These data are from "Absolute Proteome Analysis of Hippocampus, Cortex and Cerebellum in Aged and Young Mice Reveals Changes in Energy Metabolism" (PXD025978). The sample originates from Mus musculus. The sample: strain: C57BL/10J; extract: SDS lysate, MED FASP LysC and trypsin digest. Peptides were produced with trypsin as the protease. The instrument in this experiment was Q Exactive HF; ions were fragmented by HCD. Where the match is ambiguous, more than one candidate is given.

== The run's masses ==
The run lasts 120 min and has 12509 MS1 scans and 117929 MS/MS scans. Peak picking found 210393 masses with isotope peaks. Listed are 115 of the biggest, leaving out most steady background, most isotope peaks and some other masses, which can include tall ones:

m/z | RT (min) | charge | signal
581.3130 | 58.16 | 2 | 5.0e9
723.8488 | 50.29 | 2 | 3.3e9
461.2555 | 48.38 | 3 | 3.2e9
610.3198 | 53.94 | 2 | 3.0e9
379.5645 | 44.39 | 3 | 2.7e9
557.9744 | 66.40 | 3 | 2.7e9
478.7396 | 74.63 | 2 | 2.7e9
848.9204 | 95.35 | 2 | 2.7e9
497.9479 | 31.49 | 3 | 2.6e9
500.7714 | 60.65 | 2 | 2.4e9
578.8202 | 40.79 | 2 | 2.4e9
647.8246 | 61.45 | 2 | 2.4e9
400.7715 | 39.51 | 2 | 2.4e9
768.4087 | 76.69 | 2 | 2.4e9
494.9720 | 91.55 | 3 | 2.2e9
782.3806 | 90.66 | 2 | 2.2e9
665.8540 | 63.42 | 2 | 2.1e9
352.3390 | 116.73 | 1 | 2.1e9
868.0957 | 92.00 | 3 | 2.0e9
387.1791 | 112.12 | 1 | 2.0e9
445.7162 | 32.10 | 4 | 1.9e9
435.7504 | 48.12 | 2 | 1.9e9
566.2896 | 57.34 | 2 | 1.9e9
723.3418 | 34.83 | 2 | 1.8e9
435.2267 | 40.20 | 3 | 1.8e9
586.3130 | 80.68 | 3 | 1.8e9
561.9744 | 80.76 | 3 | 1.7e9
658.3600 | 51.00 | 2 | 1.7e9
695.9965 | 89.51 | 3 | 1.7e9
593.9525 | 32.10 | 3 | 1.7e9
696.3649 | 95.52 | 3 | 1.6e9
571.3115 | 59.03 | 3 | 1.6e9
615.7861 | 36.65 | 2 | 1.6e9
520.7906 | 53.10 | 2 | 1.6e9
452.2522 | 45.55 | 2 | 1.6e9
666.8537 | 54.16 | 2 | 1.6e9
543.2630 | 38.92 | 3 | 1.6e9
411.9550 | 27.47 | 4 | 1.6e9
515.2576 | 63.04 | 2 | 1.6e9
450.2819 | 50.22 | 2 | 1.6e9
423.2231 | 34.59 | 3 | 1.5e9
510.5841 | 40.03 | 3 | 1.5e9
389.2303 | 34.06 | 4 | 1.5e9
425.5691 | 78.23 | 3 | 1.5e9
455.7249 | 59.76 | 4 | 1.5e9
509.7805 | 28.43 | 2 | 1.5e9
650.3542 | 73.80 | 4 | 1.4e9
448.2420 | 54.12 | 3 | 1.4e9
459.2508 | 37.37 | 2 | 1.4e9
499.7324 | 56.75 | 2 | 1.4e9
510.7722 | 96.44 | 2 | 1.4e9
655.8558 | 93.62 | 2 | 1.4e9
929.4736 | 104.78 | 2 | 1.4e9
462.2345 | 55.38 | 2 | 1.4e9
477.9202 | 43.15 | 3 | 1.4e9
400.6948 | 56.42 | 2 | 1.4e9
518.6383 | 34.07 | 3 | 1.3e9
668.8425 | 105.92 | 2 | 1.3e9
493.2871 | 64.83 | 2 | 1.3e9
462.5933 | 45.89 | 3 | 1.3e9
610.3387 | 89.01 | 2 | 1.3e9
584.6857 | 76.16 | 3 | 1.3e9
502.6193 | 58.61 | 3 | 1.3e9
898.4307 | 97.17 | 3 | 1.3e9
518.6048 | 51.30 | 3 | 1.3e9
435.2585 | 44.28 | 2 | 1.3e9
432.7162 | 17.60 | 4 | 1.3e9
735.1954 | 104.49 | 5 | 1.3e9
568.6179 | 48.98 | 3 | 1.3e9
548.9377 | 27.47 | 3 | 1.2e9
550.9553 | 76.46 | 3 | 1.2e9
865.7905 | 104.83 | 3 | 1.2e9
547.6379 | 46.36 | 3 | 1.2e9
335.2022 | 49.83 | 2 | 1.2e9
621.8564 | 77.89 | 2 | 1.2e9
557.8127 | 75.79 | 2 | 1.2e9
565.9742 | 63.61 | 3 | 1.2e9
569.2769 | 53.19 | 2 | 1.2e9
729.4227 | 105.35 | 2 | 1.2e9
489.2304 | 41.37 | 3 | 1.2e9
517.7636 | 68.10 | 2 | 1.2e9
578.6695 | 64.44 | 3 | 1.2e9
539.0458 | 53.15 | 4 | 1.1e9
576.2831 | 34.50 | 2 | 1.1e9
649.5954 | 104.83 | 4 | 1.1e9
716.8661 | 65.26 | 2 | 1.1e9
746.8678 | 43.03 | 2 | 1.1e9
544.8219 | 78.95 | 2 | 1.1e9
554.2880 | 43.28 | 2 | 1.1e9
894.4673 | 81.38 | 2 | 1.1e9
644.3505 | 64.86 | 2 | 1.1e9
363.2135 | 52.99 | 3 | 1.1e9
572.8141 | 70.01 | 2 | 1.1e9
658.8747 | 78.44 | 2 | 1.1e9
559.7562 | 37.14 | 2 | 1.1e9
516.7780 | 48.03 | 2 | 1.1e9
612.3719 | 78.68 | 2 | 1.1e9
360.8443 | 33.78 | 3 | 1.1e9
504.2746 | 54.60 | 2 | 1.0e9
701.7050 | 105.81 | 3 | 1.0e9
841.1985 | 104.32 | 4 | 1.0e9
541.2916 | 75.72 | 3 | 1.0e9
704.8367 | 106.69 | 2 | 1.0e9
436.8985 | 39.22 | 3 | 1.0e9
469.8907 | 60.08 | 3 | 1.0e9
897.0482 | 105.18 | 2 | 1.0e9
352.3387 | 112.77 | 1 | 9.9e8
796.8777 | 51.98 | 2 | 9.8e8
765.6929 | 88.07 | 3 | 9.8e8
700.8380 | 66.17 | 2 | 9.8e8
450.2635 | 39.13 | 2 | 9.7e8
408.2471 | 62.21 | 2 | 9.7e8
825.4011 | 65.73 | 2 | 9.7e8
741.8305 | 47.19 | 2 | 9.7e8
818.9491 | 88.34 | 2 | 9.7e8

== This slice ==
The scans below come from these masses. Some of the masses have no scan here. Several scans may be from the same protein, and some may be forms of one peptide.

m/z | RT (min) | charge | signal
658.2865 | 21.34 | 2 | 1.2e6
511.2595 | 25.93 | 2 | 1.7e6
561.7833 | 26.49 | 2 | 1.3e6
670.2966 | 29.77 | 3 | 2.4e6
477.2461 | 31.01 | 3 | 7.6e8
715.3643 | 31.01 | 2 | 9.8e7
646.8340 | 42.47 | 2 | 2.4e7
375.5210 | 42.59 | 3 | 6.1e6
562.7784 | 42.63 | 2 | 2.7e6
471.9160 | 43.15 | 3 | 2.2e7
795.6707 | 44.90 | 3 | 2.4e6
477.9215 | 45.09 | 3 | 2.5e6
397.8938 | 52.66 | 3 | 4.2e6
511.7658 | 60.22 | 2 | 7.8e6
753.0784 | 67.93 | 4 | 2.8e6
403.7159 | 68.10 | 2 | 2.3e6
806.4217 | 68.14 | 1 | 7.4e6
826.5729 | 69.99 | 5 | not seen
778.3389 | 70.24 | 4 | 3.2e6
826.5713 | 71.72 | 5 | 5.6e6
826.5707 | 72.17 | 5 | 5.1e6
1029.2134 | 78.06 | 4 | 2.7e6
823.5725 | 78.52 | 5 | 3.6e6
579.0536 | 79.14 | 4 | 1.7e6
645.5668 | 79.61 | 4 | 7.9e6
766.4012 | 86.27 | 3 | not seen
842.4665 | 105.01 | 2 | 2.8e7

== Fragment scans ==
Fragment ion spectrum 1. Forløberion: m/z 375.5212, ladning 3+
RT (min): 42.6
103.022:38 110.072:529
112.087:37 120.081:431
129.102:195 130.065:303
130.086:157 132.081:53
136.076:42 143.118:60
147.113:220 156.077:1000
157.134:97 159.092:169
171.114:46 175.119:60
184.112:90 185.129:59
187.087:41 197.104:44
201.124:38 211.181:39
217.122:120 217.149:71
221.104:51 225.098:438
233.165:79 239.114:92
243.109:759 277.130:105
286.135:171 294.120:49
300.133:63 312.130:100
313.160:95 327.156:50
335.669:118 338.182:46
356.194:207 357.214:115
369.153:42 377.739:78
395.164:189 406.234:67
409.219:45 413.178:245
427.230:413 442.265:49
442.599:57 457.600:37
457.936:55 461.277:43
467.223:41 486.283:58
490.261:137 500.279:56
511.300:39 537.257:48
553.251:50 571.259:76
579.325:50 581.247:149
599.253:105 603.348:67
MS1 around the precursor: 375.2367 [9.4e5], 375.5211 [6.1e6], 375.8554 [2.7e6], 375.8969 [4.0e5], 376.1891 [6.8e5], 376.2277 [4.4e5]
Ion assignments:
| m/z | ion |
|---|---|
| 156.077 | y1 |
| 243.109 | y2 |
| 110.072 | H immonium |
| 225.098 | y2-H2O |
| 427.230 | y4 |
| 413.178 | b4 |
| 356.194 | y3 |
| 395.164 | b4-H2O |
| 159.092 | W immonium |
| 581.247 | b5-H2O |
| 599.253 | b5 |
| 312.130 | b3 |
| 157.134 | internal AL-CO |
| 239.114 | internal HT |
| 571.259 | a5 |
| 300.133 | b5++ |
| 143.118 | internal VA-CO |
| 185.129 | internal AL |
| 221.104 | internal HT-H2O |
| 294.120 | b3-H2O |
| 171.114 | internal VA |
| 338.182 | y3-H2O |
| 409.219 | y4-H2O |
| 201.124 | internal LS |
Interpretation: SSHTWVALSH
Posterior probability: 99%
Next best: none

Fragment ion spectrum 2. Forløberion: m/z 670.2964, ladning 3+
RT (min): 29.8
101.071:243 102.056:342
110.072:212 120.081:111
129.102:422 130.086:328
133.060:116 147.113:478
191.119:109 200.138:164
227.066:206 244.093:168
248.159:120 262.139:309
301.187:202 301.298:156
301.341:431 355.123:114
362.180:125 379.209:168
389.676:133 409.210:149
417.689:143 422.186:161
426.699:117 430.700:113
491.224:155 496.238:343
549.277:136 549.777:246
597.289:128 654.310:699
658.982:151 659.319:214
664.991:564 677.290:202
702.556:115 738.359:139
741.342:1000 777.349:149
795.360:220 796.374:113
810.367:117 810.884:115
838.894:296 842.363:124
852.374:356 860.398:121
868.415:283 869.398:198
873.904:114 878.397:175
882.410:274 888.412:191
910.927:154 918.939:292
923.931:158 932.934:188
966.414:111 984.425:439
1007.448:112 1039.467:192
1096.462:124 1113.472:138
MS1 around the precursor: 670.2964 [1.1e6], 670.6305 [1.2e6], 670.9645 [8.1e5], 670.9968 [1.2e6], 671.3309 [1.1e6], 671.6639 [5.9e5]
Ion assignments:
| m/z | ion |
|---|---|
| 741.342 | y7 |
| 654.310 | y6 |
| 147.113 | y1 |
| 984.425 | y9 |
| 129.102 | y1-H2O |
| 852.374 | y8-NH3 |
| 496.238 | y4 |
| 102.056 | E immonium |
| 130.086 | y1-NH3 |
| 262.139 | y2 |
| 101.071 | a1 |
| 795.360 | b7 |
| 110.072 | H immonium |
| 677.290 | b6-NH3 |
| 869.398 | y8 |
| 878.397 | b8-H2O |
| 244.093 | internal DQ |
| 379.209 | b3 |
| 491.224 | b4-NH3 |
| 777.349 | b7-H2O |
| 409.210 | y3 |
| 1113.472 | y10 |
| 389.676 | b7-NH3++ |
| 597.289 | y5 |
| 362.180 | b3-NH3 |
| 1007.448 | b9-H2O |
| 120.081 | F immonium |
| 966.414 | y9-H2O |
Interpretation: QIHEADTTEDQSGTSFDK
Posterior probability: 99%
Next best: none

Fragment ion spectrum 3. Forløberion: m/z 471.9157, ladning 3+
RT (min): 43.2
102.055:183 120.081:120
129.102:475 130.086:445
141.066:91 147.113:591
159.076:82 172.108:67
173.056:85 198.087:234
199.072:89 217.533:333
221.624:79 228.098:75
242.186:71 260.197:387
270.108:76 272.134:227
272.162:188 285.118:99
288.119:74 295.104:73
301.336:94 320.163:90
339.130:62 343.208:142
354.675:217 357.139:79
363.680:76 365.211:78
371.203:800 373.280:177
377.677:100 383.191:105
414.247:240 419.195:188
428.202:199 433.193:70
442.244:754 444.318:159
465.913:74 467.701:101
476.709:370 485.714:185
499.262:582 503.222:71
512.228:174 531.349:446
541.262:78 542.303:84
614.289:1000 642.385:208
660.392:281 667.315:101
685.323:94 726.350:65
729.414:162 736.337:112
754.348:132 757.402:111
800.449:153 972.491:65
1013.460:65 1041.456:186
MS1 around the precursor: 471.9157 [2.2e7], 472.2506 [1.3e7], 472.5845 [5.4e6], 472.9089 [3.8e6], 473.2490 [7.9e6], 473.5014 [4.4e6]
Ion assignments:
| m/z | ion |
|---|---|
| 614.289 | b6 |
| 371.203 | b3 |
| 442.244 | b4 |
| 147.113 | y1 |
| 499.262 | b5 |
| 129.102 | y1-H2O |
| 531.349 | y5 |
| 130.086 | y1-NH3 |
| 260.197 | y2 |
| 476.709 | b10-H2O++ |
| 660.392 | y6 |
| 414.247 | a4 |
| 272.134 | b2 |
| 642.385 | y6-H2O |
| 272.162 | internal SAL |
| 1041.456 | b11 |
| 485.714 | b10++ |
| 102.055 | E immonium |
| 373.280 | y3 |
| 512.228 | b11-H2O++ |
| 729.414 | y7 |
| 444.318 | y4 |
| 800.449 | y8 |
| 343.208 | a3 |
| 754.348 | b8 |
| 736.337 | b8-H2O |
| 667.315 | b7-H2O |
| 377.677 | b8++ |
| 685.323 | b7 |
| 141.066 | internal AS(-18.01) |
| 199.072 | internal S(-18.01)E |
| 173.056 | internal GD |
| 159.076 | internal SA |
| 221.624 | b4++ |
| 357.139 | internal AS(-18.01)ES |
| 365.211 | y7++ |
| 270.108 | internal AS(-18.01)E |
| 465.913 | precursor-H2O+++ |
| 288.119 | internal ESA |
| 242.186 | y2-H2O |
| 433.193 | b9-H2O++ |
| 1013.460 | a11 |
| 726.350 | a8 |
| 972.491 | y10 |
Interpretation: RDVAGDAS(-18.01)ESALLK
Posterior probability: 90%
Next best: none

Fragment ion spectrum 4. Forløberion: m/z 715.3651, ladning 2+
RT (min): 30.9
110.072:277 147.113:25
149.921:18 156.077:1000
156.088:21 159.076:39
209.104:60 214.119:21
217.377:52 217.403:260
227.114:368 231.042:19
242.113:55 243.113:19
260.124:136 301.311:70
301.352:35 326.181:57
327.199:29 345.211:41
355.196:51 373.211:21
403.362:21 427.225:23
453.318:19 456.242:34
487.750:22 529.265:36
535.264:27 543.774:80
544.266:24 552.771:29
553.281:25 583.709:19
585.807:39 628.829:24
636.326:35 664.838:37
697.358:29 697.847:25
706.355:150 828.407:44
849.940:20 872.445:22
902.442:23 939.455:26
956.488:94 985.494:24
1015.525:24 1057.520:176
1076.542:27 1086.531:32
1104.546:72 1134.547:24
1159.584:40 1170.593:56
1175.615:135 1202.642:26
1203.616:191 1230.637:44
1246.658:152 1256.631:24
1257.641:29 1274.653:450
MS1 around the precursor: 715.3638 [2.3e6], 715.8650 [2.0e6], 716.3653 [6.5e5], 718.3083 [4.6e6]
Ion assignments:
| m/z | ion |
|---|---|
| 156.077 | y1 |
| 1274.653 | b12 |
| 227.114 | y2 |
| 110.072 | H immonium |
| 1203.616 | b11 |
| 1057.520 | y9 |
| 1246.658 | a12 |
| 706.355 | precursor-H2O++ |
| 260.124 | b3 |
| 1175.615 | a11 |
| 543.774 | b10-H2O++ |
| 1104.546 | b10 |
| 209.104 | y2-H2O |
| 326.181 | y3 |
| 1170.593 | y10 |
| 242.113 | b3-H2O |
| 355.196 | b4-H2O |
| 828.407 | y7 |
| 345.211 | a4 |
| 585.807 | y10++ |
| 159.076 | b2 |
| 664.838 | y12++ |
| 529.265 | y9++ |
| 636.326 | y11++ |
| 456.242 | b5-H2O |
| 1086.531 | b10-H2O |
| 552.771 | b10++ |
| 1257.641 | b12-NH3 |
| 939.455 | y8-NH3 |
| 985.494 | b9-H2O |
| 628.829 | b12-H2O++ |
| 544.266 | b10-NH3++ |
| 1256.631 | b12-H2O |
| 427.225 | y4 |
| 872.445 | b8 |
| 373.211 | b4 |
Interpretation: TGTLTQNRMTVAH
Posterior probability: 99%
Next best: none

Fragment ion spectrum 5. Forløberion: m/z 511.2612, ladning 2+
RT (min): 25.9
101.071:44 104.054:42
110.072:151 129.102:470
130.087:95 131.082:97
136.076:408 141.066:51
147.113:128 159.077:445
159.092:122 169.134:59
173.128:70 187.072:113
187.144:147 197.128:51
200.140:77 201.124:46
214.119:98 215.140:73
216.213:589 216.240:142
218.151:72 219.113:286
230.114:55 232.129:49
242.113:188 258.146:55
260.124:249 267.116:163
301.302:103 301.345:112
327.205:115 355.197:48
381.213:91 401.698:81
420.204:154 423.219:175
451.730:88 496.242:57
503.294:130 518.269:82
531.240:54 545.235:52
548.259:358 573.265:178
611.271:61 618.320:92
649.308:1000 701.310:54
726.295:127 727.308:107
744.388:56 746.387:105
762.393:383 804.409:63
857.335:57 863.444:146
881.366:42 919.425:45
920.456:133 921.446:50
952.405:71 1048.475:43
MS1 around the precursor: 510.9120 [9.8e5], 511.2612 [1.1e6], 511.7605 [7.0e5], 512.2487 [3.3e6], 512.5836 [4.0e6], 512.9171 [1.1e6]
Relative to scan 4, this peptide measures about 408.21 Da lighter. The peaks in common include scan 4's b2 and b3. Moved by the same mass: that scan's y7 to 420.204 (y3 here), y9 to 649.308 (y5 here), y10 to 762.393 (y6 here).
Ion assignments:
| m/z | ion |
|---|---|
| 649.308 | y5 |
| 159.077 | b2 |
| 762.393 | y6 |
| 548.259 | y4 |
| 260.124 | b3 |
| 242.113 | b3-H2O |
| 423.219 | y7-H2O++ |
| 420.204 | y3 |
| 187.144 | internal TL-CO |
| 863.444 | y7 |
| 920.456 | y8 |
| 131.082 | a2 |
| 451.730 | y8-H2O++ |
| 215.140 | internal TL |
| 744.388 | y6-H2O |
| 230.114 | internal TQ |
| 531.240 | y4-NH3 |
| 197.128 | internal TL-H2O |
| 141.066 | b2-H2O |
| 232.129 | a3 |
| 355.197 | b4-H2O |
| 101.071 | Q immonium |
| 104.054 | M immonium |
Interpretation: TGTLTQNRM
Posterior probability: 90%
Next best: none

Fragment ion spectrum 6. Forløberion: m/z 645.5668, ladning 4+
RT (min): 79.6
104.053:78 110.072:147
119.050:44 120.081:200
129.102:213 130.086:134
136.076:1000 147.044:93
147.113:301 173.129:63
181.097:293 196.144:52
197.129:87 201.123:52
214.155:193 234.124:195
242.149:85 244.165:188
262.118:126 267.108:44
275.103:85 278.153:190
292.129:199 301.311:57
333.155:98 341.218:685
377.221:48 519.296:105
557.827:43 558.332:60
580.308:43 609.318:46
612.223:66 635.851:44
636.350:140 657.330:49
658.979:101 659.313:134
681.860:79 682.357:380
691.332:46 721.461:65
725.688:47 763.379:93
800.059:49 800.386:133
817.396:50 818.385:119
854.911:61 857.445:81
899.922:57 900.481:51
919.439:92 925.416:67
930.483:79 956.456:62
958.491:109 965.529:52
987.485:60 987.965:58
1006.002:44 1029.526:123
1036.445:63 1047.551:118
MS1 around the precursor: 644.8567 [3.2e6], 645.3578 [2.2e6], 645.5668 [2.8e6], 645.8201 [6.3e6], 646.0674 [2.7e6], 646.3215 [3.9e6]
Ion assignments:
| m/z | ion |
|---|---|
| 136.076 | Y immonium |
| 682.357 | y11++ |
| 147.113 | y1 |
| 129.102 | y1-H2O |
| 292.129 | b2 |
| 278.153 | y2 |
| 110.072 | H immonium |
| 130.086 | y1-NH3 |
| 659.313 | y16+++ isotope |
| 519.296 | y8++ |
| 658.979 | y16+++ |
| 763.379 | y19+++ |
| 919.439 | y15++ |
| 275.103 | b2-NH3 |
| 104.053 | M immonium |
| 854.911 | y14++ |
| 987.965 | y16++ |
| 377.221 | y3 |
| 725.688 | y18+++ |
Interpretation: YQLSIHETEDPNDN(+0.98)RYLLVMK
Posterior probability: 80%
Next best: YQLSIHETEDPN(+0.98)DNRYLLVMK (10%)
The doubt is over which residue is modified.

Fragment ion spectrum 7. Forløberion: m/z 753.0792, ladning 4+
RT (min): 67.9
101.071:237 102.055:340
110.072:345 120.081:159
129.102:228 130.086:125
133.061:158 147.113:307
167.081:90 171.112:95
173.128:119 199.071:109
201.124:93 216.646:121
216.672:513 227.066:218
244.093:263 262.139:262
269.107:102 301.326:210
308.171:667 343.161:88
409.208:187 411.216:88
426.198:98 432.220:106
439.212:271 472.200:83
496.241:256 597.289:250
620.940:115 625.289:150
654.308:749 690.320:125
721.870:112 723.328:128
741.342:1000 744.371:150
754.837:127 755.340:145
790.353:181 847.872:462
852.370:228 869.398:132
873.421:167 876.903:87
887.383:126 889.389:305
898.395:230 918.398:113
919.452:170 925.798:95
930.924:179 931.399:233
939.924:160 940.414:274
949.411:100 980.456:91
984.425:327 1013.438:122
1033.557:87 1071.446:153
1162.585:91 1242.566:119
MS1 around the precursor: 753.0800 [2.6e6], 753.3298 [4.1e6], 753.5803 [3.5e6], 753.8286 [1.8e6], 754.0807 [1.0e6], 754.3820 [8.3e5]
Compared with scan 2, this peptide measures about 1000.42 Da heavier. Shared peaks include that scan's y2, y3, y4, y5, y6, y7, y8 and y9.
Ion assignments:
| m/z | ion |
|---|---|
| 741.342 | y7 |
| 654.308 | y6 |
| 308.171 | b3 |
| 847.872 | b14++ |
| 110.072 | H immonium |
| 102.055 | E immonium |
| 984.425 | y9 |
| 147.113 | y1 |
| 889.389 | b15-H2O++ |
| 940.414 | b16-NH3++ |
| 439.212 | b4 |
| 244.093 | internal DQ |
| 262.139 | y2 |
| 496.241 | y4 |
| 597.289 | y5 |
| 101.071 | Q immonium |
| 898.395 | b15++ |
| 852.370 | y8-NH3 |
| 129.102 | y1-H2O |
| 409.208 | y3 |
| 790.353 | b13++ |
| 939.924 | b16-H2O++ |
| 120.081 | F immonium |
| 625.289 | b5 |
| 755.340 | b12++ isotope |
| 869.398 | y8 |
| 723.328 | y7-H2O |
| 754.837 | b12++ |
| 887.383 | b7 |
| 130.086 | y1-NH3 |
| 690.320 | b11++ |
| 1013.438 | b17++ |
| 1242.566 | b10 |
| 269.107 | internal HM |
| 426.198 | y8-H2O++ |
| 171.112 | b2 |
| 411.216 | a4 |
Interpretation: VAHMWFDNQIHEADTTEDQSGTSFDK
Posterior probability: 99%
Next best: none

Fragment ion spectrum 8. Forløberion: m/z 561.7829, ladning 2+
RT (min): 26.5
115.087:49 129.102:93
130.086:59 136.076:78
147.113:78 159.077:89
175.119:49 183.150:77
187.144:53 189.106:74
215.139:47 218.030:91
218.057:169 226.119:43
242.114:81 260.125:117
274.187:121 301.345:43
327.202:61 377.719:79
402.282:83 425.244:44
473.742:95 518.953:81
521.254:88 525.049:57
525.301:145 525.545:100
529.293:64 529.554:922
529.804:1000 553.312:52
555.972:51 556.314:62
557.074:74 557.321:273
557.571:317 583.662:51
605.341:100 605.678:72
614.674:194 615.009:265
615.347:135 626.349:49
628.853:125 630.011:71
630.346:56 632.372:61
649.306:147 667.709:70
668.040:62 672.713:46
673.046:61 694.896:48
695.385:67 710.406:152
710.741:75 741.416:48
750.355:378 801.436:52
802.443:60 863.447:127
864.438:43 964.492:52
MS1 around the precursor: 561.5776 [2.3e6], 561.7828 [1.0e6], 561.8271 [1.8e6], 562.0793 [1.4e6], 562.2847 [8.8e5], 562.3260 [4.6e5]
Compared with scan 5, this peptide measures about 101.04 Da heavier. Shared peaks include scan 5's b2 and b3. Moved by the same mass: that scan's y3 to 521.254 (y4 here), y4 to 649.306 (y5 here), y5 to 750.355 (y6 here), y6 to 863.447 (y7 here), y7 to 964.492 (y8 here).
Ion assignments:
| m/z | ion |
|---|---|
| 750.355 | y6 |
| 649.306 | y5 |
| 863.447 | y7 |
| 260.125 | b3 |
| 473.742 | y8-H2O++ |
| 159.077 | b2 |
| 521.254 | y4 |
| 242.114 | b3-H2O |
| 964.492 | y8 |
Interpretation: TGTLTQNRMT
Posterior probability: 99%
Next best: none

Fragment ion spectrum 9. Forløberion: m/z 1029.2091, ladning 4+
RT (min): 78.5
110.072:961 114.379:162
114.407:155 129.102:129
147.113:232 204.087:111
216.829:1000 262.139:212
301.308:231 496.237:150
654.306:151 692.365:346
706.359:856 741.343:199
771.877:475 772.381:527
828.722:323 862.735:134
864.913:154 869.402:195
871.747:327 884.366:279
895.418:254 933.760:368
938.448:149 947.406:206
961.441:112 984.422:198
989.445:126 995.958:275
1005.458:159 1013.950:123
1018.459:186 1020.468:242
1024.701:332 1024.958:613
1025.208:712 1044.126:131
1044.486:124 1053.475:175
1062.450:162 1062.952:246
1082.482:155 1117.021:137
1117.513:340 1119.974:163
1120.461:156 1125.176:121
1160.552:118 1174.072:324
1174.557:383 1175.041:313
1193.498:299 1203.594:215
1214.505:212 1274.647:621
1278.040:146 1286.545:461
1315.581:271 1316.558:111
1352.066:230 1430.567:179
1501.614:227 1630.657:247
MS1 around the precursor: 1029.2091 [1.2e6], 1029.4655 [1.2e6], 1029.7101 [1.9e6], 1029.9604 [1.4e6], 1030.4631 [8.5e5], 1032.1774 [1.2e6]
Compared with scan 7, the neutral mass is about 1104.52 Da heavier. Recurring here: that scan's y1, y2, y4, y6, y7, y8 and y9.
Ion assignments:
| m/z | ion |
|---|---|
| 110.072 | H immonium |
| 706.359 | b13++ |
| 1025.208 | precursor-NH3++++ isotope |
| 1274.647 | b12 |
| 1024.958 | precursor-NH3++++ |
| 772.381 | b14++ isotope |
| 771.877 | b14++ |
| 1286.545 | y22++ |
| 933.760 | b24+++ |
| 1117.513 | b19++ |
| 1024.701 | precursor-H2O++++ |
| 871.747 | b22+++ |
| 1174.072 | b20++ |
| 828.722 | b21+++ |
| 1193.498 | y21++ |
| 884.366 | y16++ |
| 995.958 | b17++ |
| 1315.581 | y12 |
| 895.418 | b23+++ |
| 1630.657 | y15 |
| 1062.952 | y19++ isotope |
| 147.113 | y1 |
| 1352.066 | y23++ |
| 1501.614 | y14 |
| 1203.594 | b11 |
| 262.139 | y2 |
| 1214.505 | y11 |
| 947.406 | y24+++ |
| 741.343 | y7 |
| 984.422 | y9 |
| 869.402 | y8 |
| 1430.567 | y13 |
| 1053.475 | b18++ |
| 1119.974 | y20++ |
| 1062.450 | y19++ |
| 1082.482 | b28+++ |
| 864.913 | b15++ |
| 654.306 | y6 |
| 496.237 | y4 |
| 938.448 | b16++ |
| 1278.040 | y22-NH3++ |
| 1044.126 | b27+++ |
| 129.102 | y1-H2O |
| 1044.486 | b18-H2O++ |
| 1125.176 | b29+++ |
Interpretation: TGTLTQNRMTVAHMWFDN(+0.98)QIHEADTTEDQSGTSFDK
Posterior probability: 95%
Next best: none

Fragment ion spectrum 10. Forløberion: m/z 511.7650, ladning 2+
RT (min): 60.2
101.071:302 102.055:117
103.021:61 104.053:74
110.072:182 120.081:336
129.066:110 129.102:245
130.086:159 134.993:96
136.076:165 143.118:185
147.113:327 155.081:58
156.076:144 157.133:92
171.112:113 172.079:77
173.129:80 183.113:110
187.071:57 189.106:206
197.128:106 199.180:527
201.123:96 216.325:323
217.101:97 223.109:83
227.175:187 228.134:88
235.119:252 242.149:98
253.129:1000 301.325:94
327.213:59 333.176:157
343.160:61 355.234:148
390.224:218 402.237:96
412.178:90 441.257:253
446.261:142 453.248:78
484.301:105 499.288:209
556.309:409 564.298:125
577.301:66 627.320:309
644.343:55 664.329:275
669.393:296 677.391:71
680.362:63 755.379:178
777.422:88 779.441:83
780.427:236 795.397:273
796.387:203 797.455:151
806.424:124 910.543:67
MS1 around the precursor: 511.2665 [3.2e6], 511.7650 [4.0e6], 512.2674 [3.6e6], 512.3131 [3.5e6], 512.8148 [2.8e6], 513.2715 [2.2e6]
Ion assignments:
| m/z | ion |
|---|---|
| 147.113 | y1 |
| 129.102 | y1-H2O |
| 189.106 | a2 |
| 130.086 | y1-NH3 |
| 564.298 | y6 |
| 806.424 | y8 |
| 102.055 | E immonium |
| 217.101 | b2 |
| 677.391 | y7 |
Interpretation: CIELSSGSVK
Posterior probability: 90%
Next best: none

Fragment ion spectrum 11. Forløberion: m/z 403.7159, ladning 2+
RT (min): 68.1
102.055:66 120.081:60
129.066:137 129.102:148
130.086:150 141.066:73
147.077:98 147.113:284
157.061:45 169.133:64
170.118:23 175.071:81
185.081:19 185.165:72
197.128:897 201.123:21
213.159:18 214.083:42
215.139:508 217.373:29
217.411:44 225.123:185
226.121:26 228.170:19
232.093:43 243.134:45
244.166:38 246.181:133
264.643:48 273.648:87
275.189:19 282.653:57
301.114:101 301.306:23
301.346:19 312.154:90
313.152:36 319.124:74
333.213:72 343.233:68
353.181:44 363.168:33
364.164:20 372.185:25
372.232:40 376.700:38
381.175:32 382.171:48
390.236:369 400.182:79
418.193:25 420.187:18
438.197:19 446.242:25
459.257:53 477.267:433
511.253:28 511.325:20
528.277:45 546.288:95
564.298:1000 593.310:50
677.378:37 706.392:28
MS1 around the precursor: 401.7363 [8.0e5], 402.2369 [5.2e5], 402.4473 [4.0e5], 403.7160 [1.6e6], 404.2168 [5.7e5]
Against scan 10, the neutral mass is about 216.10 Da lighter. The peaks in common include that scan's y1, y6 and y7.
Ion assignments:
| m/z | ion |
|---|---|
| 564.298 | y6 |
| 215.139 | a2 |
| 477.267 | y5 |
| 390.236 | y4 |
| 147.113 | y1 |
| 225.123 | b2-H2O |
| 130.086 | y1-NH3 |
| 129.102 | y1-H2O |
| 246.181 | y2 |
| 147.077 | internal SS-CO |
| 546.288 | y6-H2O |
| 312.154 | b3-H2O |
| 273.648 | y6-H2O++ |
| 175.071 | internal SS |
| 319.124 | internal SSGS |
| 333.213 | y3 |
| 102.055 | a1 |
| 282.653 | y6++ |
| 459.257 | y5-H2O |
| 157.061 | internal SS-H2O |
| 243.134 | b2 |
| 232.093 | internal SSG |
| 214.083 | internal SSG-H2O |
| 677.378 | y7 |
| 201.123 | internal LS |
| 228.170 | y2-H2O |
Interpretation: ELSSGSVK
Posterior probability: 99%
Next best: none

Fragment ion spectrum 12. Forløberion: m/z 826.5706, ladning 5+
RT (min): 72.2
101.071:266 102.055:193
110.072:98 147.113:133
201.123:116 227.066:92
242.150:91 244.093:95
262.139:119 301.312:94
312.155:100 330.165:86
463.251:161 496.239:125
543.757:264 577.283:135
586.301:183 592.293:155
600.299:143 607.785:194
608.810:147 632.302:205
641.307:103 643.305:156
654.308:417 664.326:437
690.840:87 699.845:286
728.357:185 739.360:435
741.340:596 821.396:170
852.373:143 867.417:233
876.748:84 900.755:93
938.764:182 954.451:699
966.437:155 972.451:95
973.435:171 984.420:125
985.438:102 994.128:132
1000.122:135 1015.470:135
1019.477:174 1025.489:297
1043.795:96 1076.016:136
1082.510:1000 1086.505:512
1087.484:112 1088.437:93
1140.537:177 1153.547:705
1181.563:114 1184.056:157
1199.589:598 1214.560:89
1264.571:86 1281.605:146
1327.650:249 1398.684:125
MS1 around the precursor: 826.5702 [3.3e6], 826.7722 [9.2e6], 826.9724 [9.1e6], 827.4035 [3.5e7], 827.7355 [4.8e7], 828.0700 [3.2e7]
Relative to scan 9, the neutral mass is about 15.01 Da heavier. The peaks in common include that scan's y1, y2, y4, y6, y7 and y9. Moved by the same mass, divided by the ion's charge: scan 9's b20++ to 1181.563, b22+++ to 876.748, b24+++ to 938.764, b28+++ to 1087.484.
Ion assignments:
| m/z | ion |
|---|---|
| 741.340 | y7 |
| 654.308 | y6 |
| 101.071 | Q immonium |
| 102.055 | E immonium |
| 938.764 | b24+++ |
| 852.373 | y8-NH3 |
| 147.113 | y1 |
| 984.420 | y9 |
| 496.239 | y4 |
| 262.139 | y2 |
| 1181.563 | b20++ |
| 1087.484 | b28+++ |
| 110.072 | H immonium |
| 972.451 | b25+++ |
| 876.748 | b22+++ |
Interpretation: TGTLTQNRM(+15.99)TVAHMWFDNQIHEADTTEDQSGTSFDK
Posterior probability: 50%
Next best: TGTLTQNRMTVAHM(+15.99)WFDNQIHEADTTEDQSGTSFDK (35%)
The doubt is over which residue is modified.

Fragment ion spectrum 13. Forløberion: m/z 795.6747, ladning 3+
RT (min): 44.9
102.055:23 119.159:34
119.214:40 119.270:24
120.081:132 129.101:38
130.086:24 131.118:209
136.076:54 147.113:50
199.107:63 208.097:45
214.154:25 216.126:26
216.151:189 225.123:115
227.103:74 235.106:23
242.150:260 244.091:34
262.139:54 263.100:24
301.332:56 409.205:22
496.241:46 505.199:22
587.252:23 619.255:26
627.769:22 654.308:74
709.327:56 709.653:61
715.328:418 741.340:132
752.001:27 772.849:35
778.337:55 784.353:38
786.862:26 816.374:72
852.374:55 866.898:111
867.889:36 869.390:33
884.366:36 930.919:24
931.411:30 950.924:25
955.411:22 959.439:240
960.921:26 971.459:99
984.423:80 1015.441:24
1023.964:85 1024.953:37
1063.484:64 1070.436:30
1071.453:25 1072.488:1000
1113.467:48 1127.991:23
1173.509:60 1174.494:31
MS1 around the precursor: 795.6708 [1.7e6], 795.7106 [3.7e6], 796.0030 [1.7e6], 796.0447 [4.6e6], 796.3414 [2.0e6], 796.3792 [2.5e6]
Compared with scan 2, the neutral mass is about 376.13 Da heavier. Recurring here: scan 2's y2, y3, y4, y6, y7, y8, y9 and y10.
Ion assignments:
| m/z | ion |
|---|---|
| 120.081 | F immonium |
| 741.340 | y7 |
| 984.423 | y9 |
| 654.308 | y6 |
| 852.374 | y8-NH3 |
| 262.139 | y2 |
| 147.113 | y1 |
| 1113.467 | y10 |
| 496.241 | y4 |
| 129.101 | y1-H2O |
| 884.366 | y16++ |
| 869.390 | y8 |
| 1070.436 | b9 |
| 263.100 | b2 |
| 130.086 | y1-NH3 |
| 235.106 | a2 |
| 102.055 | E immonium |
| 409.205 | y3 |
| 955.411 | b8 |
| 505.199 | b4 |
| 627.769 | b11-H2O++ |
Interpretation: FDNQIHEADTTEDQSGTSFDK
Posterior probability: 99%
Next best: none

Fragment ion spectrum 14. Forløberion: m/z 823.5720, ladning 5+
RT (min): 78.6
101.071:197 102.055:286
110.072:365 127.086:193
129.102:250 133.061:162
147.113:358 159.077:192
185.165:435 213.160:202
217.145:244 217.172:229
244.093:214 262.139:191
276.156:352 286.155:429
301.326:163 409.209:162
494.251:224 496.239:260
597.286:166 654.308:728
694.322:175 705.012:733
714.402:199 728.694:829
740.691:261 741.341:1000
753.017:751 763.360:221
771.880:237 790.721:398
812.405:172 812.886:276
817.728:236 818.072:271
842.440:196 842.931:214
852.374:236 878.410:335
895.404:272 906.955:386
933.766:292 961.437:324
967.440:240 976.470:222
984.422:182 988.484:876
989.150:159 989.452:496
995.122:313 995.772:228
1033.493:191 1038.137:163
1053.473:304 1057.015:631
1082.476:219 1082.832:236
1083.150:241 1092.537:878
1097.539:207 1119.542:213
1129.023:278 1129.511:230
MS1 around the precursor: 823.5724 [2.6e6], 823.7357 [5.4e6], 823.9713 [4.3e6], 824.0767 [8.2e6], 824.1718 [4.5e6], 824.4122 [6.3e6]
Ion assignments:
| m/z | ion |
|---|---|
| 741.341 | y7 |
| 654.308 | y6 |
| 110.072 | H immonium |
| 147.113 | y1 |
| 1053.473 | b18++ |
| 933.766 | b24+++ |
| 102.055 | E immonium |
| 895.404 | b23+++ |
| 496.239 | y4 |
| 129.102 | y1-H2O |
| 967.440 | b25+++ |
| 771.880 | b14++ |
| 852.374 | y8-NH3 |
| 763.360 | b14-NH3++ |
| 1082.476 | b28+++ |
| 101.071 | Q immonium |
| 159.077 | b2 |
| 262.139 | y2 |
| 984.422 | y9 |
| 597.286 | y5 |
| 409.209 | y3 |
Interpretation: TGTLTQNRMTVAHMWFDN(+0.98)QIHEADTTEDQSGTSFDK
Posterior probability: 45%
Next best: TGTLTQNRMTVAHMWFDNQIHEADTTEDQSGTSFDK at M+1 (35%); TGTLTQNR(+0.98)MTVAHMWFDNQIHEADTTEDQSGTSFDK (5%)

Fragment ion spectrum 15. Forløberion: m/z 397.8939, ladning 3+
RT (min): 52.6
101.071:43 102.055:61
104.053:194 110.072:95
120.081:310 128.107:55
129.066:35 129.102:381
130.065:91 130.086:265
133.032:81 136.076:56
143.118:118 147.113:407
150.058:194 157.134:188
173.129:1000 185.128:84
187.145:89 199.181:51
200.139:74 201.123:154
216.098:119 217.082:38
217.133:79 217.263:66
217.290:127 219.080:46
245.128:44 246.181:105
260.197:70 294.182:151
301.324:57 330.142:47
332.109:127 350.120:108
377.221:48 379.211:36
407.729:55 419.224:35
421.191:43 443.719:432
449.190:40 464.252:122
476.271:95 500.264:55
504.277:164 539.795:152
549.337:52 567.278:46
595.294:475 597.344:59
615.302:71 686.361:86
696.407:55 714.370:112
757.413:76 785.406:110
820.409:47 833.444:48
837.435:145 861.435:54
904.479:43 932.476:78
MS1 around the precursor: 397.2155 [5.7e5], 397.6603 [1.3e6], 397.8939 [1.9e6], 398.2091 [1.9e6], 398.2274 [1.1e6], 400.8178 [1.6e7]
Ion assignments:
| m/z | ion |
|---|---|
| 147.113 | y1 |
| 129.102 | y1-H2O |
| 120.081 | F immonium |
| 130.086 | y1-NH3 |
| 157.134 | a2 |
| 504.277 | y9++ |
| 539.795 | y10++ |
| 294.182 | y2 |
| 837.435 | y7 |
| 185.128 | b2 |
| 820.409 | y7-NH3 |
| 419.224 | y7++ |
Interpretation: IAGLCNRAVFK
Posterior probability: 99%
Next best: none

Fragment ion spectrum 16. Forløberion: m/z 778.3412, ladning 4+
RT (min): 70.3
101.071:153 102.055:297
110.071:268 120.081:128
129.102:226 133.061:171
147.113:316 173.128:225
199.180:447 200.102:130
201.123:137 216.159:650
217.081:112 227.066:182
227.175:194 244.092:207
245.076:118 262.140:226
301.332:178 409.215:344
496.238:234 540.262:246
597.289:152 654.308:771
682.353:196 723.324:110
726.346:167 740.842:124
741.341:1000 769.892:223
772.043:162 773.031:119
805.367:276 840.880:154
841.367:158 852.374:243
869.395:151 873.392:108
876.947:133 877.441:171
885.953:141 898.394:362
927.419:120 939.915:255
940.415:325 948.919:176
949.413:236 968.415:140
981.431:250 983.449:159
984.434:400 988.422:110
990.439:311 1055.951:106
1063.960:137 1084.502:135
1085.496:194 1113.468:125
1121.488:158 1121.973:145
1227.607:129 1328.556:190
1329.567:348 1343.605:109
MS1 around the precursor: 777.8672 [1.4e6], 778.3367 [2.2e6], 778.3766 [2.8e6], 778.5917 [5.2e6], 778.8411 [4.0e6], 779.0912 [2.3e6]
Compared with scan 7, the neutral mass is about 101.05 Da heavier. The peaks in common include scan 7's y1, y2, y4, y5, y6, y7, y8 and y9. Shifted by that mass: that scan's b3 to 409.215 (b4 here), b4 to 540.262 (b5 here), b5 to 726.346 (b6 here), b7 to 988.422 (b8 here), b10 to 1343.605 (b11 here).
Ion assignments:
| m/z | ion |
|---|---|
| 741.341 | y7 |
| 654.308 | y6 |
| 984.434 | y9 |
| 898.394 | b15++ |
| 409.215 | b4 |
| 940.415 | b16-NH3++ |
| 147.113 | y1 |
| 990.439 | b17-H2O++ |
| 102.055 | E immonium |
| 805.367 | b13++ |
| 110.071 | H immonium |
| 939.915 | b16-H2O++ |
| 540.262 | b5 |
| 852.374 | y8-NH3 |
| 949.413 | b16++ isotope |
| 496.238 | y4 |
| 262.140 | y2 |
| 129.102 | y1-H2O |
| 173.128 | a2 |
| 244.092 | internal DQ |
| 227.066 | internal ED-H2O |
| 948.919 | b16++ |
| 726.346 | b6 |
| 1121.488 | b19++ |
| 840.880 | b14++ |
| 101.071 | Q immonium |
| 597.289 | y5 |
| 869.395 | y8 |
| 201.123 | b2 |
| 1063.960 | b18++ |
| 120.081 | F immonium |
| 1113.468 | y10 |
| 740.842 | b12++ |
| 245.076 | internal ED |
| 217.081 | internal DT |
| 988.422 | b8 |
| 723.324 | y7-H2O |
| 1343.605 | b11 |
| 873.392 | b7 |
Interpretation: TVAHMWFDNQIHEADTTEDQSGTSFDK
Posterior probability: 99%
Next best: none

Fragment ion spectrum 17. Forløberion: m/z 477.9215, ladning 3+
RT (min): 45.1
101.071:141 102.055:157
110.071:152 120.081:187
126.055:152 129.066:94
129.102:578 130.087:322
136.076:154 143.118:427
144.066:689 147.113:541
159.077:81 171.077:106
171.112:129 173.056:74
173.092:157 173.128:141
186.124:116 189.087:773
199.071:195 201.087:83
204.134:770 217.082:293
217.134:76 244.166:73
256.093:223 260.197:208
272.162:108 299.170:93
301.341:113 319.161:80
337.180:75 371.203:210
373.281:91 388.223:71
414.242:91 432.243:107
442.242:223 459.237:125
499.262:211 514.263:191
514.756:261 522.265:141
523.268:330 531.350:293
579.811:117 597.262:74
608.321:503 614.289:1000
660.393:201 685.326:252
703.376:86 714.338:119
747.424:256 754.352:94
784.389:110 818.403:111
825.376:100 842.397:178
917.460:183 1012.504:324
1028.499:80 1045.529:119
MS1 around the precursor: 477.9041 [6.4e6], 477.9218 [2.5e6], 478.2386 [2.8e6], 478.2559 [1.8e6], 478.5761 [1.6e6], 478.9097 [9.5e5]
Compared with scan 3, the neutral mass is about 18.02 Da heavier. Shared peaks include scan 3's b5, b6, b7, y1, y2, y3, y5 and y6. Shifted by that mass: scan 3's y7 to 747.424.
Ion assignments:
| m/z | ion |
|---|---|
| 614.289 | b6 |
| 129.102 | y1-H2O |
| 147.113 | y1 |
| 130.087 | y1-NH3 |
| 531.350 | y5 |
| 747.424 | y7 |
| 685.326 | b7 |
| 442.242 | b4 |
| 499.262 | b5 |
| 371.203 | b3 |
| 260.197 | y2 |
| 660.393 | y6 |
| 102.055 | E immonium |
| 272.162 | internal SAL |
| 754.352 | b8-H2O |
| 414.242 | a4 |
| 373.281 | y3 |
| 597.262 | b6-NH3 |
Interpretation: RDVAGDASESALLK
Posterior probability: 99%
Next best: none
Likely interfering peptide: DTGIQVDRDLDGK/3 at m/z 477.91, with y2 204.134, b2 217.082, y3 319.161, y4 432.243, y6 703.376, y7 818.403, y9 1045.529

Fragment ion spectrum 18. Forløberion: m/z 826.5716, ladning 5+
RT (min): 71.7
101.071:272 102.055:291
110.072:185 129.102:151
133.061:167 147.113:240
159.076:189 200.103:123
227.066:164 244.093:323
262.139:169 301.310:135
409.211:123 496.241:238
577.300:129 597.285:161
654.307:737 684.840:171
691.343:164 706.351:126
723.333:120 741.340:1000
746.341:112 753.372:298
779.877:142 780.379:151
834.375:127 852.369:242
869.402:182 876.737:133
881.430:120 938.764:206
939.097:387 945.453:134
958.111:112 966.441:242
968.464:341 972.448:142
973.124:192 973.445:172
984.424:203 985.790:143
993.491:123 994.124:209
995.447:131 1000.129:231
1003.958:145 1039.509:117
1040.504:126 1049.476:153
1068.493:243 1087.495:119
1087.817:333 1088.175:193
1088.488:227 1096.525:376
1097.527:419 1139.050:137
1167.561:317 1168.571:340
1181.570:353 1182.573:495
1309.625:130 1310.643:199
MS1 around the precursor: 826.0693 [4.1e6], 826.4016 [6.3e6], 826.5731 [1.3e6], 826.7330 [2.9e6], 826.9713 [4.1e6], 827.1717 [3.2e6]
Relative to scan 9, this peptide measures about 15.01 Da heavier. Recurring here: scan 9's b13++, y1, y2, y4, y6, y7, y8 and y9. Shifted by that mass, divided by the ion's charge: that scan's b20++ to 1181.570, b22+++ to 876.737, b24+++ to 938.764, b28+++ to 1087.495.
Ion assignments:
| m/z | ion |
|---|---|
| 741.340 | y7 |
| 654.307 | y6 |
| 939.097 | b24+++ isotope |
| 1181.570 | b20++ |
| 102.055 | E immonium |
| 101.071 | Q immonium |
| 852.369 | y8-NH3 |
| 147.113 | y1 |
| 496.241 | y4 |
| 938.764 | b24+++ |
| 984.424 | y9 |
| 159.076 | b2 |
| 110.072 | H immonium |
| 869.402 | y8 |
| 262.139 | y2 |
| 597.285 | y5 |
| 129.102 | y1-H2O |
| 780.379 | b14++ isotope |
| 1003.958 | b17++ |
| 779.877 | b14++ |
| 972.448 | b25+++ |
| 876.737 | b22+++ |
| 995.447 | b17-NH3++ |
| 706.351 | b13++ |
| 409.211 | y3 |
| 723.333 | y7-H2O |
| 1087.495 | b28+++ |
Interpretation: TGTLTQNRMTVAHM(+15.99)WFDNQIHEADTTEDQSGTSFDK
Posterior probability: 75%
Next best: TGTLTQNRM(+15.99)TVAHMWFDNQIHEADTTEDQSGTSFDK (15%)
The doubt is over which residue is modified.

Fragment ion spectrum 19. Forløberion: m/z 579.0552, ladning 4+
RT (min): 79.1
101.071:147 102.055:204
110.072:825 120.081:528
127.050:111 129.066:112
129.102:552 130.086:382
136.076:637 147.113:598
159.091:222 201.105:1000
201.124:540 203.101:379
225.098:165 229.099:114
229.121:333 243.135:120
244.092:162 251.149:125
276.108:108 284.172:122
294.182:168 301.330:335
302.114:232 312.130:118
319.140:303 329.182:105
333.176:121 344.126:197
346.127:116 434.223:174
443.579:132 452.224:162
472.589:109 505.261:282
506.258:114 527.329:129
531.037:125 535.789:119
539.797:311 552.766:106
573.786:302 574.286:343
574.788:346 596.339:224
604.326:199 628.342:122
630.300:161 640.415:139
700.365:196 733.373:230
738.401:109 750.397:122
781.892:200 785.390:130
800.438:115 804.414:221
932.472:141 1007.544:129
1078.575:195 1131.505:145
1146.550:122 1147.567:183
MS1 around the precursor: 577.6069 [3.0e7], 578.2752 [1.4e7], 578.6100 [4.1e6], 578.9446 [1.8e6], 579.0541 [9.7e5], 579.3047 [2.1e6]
Ion assignments:
| m/z | ion |
|---|---|
| 110.072 | H immonium |
| 147.113 | y1 |
| 129.102 | y1-H2O |
| 120.081 | F immonium |
| 130.086 | y1-NH3 |
| 574.788 | precursor-NH3++++ |
| 539.797 | y10++ |
| 596.339 | y11++ |
| 159.091 | W immonium |
| 1078.575 | y10 |
| 294.182 | y2 |
| 443.579 | y12+++ |
| 1007.544 | y9 |
| 312.130 | b3 |
| 800.438 | y15++ |
| 472.589 | y13+++ |
| 552.766 | b10-H2O++ |
Interpretation: SSHTW(+15.99)VALSHIAGLCNRAVFK
Posterior probability: 35%
Next best: none

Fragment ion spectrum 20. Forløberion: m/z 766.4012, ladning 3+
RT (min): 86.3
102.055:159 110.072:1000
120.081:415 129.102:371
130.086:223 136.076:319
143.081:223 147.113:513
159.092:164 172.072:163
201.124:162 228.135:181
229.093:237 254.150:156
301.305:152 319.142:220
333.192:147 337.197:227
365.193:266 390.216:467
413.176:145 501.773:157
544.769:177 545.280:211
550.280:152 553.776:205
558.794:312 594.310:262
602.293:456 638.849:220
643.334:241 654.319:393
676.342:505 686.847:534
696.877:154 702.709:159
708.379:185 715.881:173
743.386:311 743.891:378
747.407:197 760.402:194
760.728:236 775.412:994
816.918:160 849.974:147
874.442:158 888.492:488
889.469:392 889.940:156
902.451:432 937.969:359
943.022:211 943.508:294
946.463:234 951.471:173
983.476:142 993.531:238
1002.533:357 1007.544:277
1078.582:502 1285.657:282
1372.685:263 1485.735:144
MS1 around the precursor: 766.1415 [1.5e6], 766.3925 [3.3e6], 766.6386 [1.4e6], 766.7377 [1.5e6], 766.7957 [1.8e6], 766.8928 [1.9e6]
Ion assignments:
| m/z | ion |
|---|---|
| 110.072 | H immonium |
| 147.113 | y1 |
| 1078.582 | y10 |
| 120.081 | F immonium |
| 129.102 | y1-H2O |
| 1002.533 | b19++ |
| 1007.544 | y9 |
| 993.531 | y18++ |
| 760.728 | precursor-NH3+++ |
| 130.086 | y1-NH3 |
| 943.022 | y17++ |
| 553.776 | b10++ |
| 760.402 | precursor-H2O+++ |
| 708.379 | y13++ |
| 544.769 | b10-H2O++ |
| 951.471 | b9-H2O |
| 159.092 | W immonium |
| 849.974 | y16++ |
| 413.176 | b4 |
Interpretation: SSHTWVALSHIAGLCNRAVFK
Posterior probability: 90%
Next best: none

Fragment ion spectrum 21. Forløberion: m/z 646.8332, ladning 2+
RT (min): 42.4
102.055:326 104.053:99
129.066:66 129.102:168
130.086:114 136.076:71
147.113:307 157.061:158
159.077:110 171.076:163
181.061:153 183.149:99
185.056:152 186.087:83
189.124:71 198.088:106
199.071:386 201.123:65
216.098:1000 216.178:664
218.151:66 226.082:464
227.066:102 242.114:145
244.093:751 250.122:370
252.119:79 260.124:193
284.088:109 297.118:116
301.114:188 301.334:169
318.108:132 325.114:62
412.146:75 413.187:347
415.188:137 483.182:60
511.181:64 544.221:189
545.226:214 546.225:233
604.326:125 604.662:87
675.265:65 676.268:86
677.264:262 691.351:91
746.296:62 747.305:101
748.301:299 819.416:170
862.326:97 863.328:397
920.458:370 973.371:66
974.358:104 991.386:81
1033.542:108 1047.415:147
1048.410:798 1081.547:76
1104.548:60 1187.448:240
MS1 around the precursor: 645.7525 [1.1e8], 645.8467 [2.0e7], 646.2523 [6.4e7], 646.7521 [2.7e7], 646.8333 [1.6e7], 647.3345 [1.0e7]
Against scan 4, the neutral mass is about 137.06 Da lighter. Shared peaks include that scan's b2, b3 and b10. Shifted by that mass: that scan's y3 to 189.124 (y2 here), y7 to 691.351 (y6 here), y9 to 920.458 (y8 here), y10 to 1033.542 (y9 here).
Ion assignments:
| m/z | ion |
|---|---|
| 920.458 | y8 |
| 260.124 | b3 |
| 819.416 | y7 |
| 242.114 | b3-H2O |
| 159.077 | b2 |
| 1033.542 | y9 |
| 104.053 | M immonium |
| 691.351 | y6 |
| 189.124 | y2 |
| 1104.548 | b10 |
Interpretation: TGTLTQNRMTVA
Posterior probability: 85%
Next best: none

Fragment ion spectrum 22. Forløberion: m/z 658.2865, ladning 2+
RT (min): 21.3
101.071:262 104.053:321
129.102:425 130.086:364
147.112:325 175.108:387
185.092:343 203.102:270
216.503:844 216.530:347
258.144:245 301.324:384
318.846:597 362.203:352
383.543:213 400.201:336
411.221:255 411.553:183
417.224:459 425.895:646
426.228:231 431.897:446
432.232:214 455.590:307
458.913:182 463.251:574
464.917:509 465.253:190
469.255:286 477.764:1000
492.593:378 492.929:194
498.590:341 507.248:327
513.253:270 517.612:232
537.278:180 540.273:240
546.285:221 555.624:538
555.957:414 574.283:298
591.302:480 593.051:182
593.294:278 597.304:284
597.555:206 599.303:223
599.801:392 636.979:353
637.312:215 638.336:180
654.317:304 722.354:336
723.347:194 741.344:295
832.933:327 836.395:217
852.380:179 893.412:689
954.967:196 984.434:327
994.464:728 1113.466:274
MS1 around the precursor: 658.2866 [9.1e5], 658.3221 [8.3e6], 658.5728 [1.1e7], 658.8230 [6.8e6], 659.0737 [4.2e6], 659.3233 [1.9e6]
Relative to scan 2, this peptide measures about 693.31 Da lighter. Shared peaks include that scan's y1, y6, y7, y9 and y10.
Ion assignments:
| m/z | ion |
|---|---|
| 129.102 | y1-H2O |
| 175.108 | a2 |
| 130.086 | y1-NH3 |
| 185.092 | b2-H2O |
| 984.434 | y9 |
| 147.112 | y1 |
| 654.317 | y6 |
| 741.344 | y7 |
| 1113.466 | y10 |
| 203.102 | b2 |
| 101.071 | Q immonium |
| 852.380 | y8-NH3 |
Interpretation: TTEDQSGTSFDK
Posterior probability: 85%
Next best: none

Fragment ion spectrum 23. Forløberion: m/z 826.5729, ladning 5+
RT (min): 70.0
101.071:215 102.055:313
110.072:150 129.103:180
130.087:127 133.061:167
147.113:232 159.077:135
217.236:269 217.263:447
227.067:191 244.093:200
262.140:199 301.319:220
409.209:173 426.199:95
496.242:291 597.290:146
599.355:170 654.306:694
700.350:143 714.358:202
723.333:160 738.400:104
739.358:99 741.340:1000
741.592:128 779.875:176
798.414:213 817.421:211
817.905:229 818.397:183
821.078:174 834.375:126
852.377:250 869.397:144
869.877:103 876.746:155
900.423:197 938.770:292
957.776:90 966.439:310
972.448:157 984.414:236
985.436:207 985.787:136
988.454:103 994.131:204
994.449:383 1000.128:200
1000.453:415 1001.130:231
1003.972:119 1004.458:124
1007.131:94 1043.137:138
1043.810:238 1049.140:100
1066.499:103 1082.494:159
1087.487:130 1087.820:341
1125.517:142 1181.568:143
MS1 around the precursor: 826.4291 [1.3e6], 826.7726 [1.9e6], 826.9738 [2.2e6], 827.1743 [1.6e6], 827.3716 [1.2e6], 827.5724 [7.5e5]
Against scan 9, the neutral mass is about 15.02 Da heavier. Recurring here: that scan's y1, y2, y4, y6, y7, y8 and y9. Moved by the same mass, divided by the ion's charge: that scan's b20++ to 1181.568, b22+++ to 876.746, b23+++ to 900.423, b24+++ to 938.770, b27+++ to 1049.140.
Ion assignments:
| m/z | ion |
|---|---|
| 741.340 | y7 |
| 654.306 | y6 |
| 1087.820 | b28+++ isotope |
| 102.055 | E immonium |
| 938.770 | b24+++ |
| 496.242 | y4 |
| 852.377 | y8-NH3 |
| 984.414 | y9 |
| 147.113 | y1 |
| 101.071 | Q immonium |
| 714.358 | b13++ |
| 244.093 | internal DQ |
| 262.140 | y2 |
| 900.423 | b23+++ |
| 129.103 | y1-H2O |
| 779.875 | b14++ |
| 409.209 | y3 |
| 723.333 | y7-H2O |
| 972.448 | b25+++ |
| 876.746 | b22+++ |
| 110.072 | H immonium |
| 597.290 | y5 |
| 869.397 | y8 |
| 1181.568 | b20++ |
| 159.077 | b2 |
| 1087.487 | b28+++ |
| 130.087 | y1-NH3 |
| 1003.972 | b17++ |
| 1049.140 | b27+++ |
| 426.199 | y8-H2O++ |
Interpretation: TGTLTQNRM(+15.99)TVAHMWFDNQIHEADTTEDQSGTSFDK
Posterior probability: 90%
Next best: TGTLTQNRMTVAHM(+15.99)WFDNQIHEADTTEDQSGTSFDK (5%)
The doubt is over which residue is modified.

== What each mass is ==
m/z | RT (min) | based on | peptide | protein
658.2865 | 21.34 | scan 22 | TTEDQSGTSFDK | Atp1a3
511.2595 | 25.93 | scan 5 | TGTLTQNRM | Atp1a3 (or a close relative)
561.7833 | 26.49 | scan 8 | TGTLTQNRMT | Atp1a3 (or a close relative)
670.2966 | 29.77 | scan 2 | QIHEADTTEDQSGTSFDK | Atp1a3
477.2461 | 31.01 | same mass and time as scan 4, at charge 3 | TGTLTQNRMTVAH | Atp1a3 (or a close relative)
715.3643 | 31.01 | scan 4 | TGTLTQNRMTVAH | Atp1a3 (or a close relative)
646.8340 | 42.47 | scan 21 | TGTLTQNRMTVA | Atp1a3 (or a close relative)
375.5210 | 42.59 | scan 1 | SSHTWVALSH | Atp1a3
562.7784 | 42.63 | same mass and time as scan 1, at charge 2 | SSHTWVALSH | Atp1a3
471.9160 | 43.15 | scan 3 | RDVAGDAS(-18.01)ESALLK | Atp1a3
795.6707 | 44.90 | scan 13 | FDNQIHEADTTEDQSGTSFDK | Atp1a3
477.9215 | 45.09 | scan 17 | RDVAGDASESALLK | Atp1a3
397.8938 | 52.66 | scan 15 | IAGLCNRAVFK | Atp1a3 (or a close relative)
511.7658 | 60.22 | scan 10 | CIELSSGSVK | Atp1a3
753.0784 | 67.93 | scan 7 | VAHMWFDNQIHEADTTEDQSGTSFDK | Atp1a3
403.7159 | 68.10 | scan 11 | ELSSGSVK | Atp1a3
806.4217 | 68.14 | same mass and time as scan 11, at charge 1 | ELSSGSVK | Atp1a3
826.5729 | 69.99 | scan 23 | TGTLTQNRM(+15.99)TVAHMWFDNQIHEADTTEDQSGTSFDK (site uncertain) | Atp1a3
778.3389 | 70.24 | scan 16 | TVAHMWFDNQIHEADTTEDQSGTSFDK | Atp1a3
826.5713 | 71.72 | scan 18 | TGTLTQNRMTVAHM(+15.99)WFDNQIHEADTTEDQSGTSFDK (site uncertain) | Atp1a3
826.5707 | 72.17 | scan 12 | TGTLTQNRM(+15.99)TVAHMWFDNQIHEADTTEDQSGTSFDK (site uncertain) | Atp1a3
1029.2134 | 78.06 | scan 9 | TGTLTQNRMTVAHMWFDN(+0.98)QIHEADTTEDQSGTSFDK | Atp1a3
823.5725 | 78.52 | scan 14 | TGTLTQNRMTVAHMWFDN(+0.98)QIHEADTTEDQSGTSFDK (only a guess) | Atp1a3, if the peptide is right
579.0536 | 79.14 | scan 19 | SSHTW(+15.99)VALSHIAGLCNRAVFK (only a guess) | Atp1a3, if the peptide is right
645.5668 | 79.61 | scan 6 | YQLSIHETEDPNDN(+0.98)RYLLVMK (site uncertain) | Atp1a3
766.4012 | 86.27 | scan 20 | SSHTWVALSHIAGLCNRAVFK | Atp1a3
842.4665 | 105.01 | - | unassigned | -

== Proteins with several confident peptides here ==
- Scans 1, 2, 3, 4, 5, 6, 7, 8, 9, 10, 11, 12, 13, 15, 16, 17, 18, 20, 21, 22 and 23: 17 peptides of Sodium/potassium-transporting ATPase subunit alpha-3 (Atp1a3, Q6PIC6). These scans cover residues 368-424, 435-458 and 478-498 of its 1013 residues. 5 of the peptides could also come from a close relative. Scans 14 and 19 may belong here too.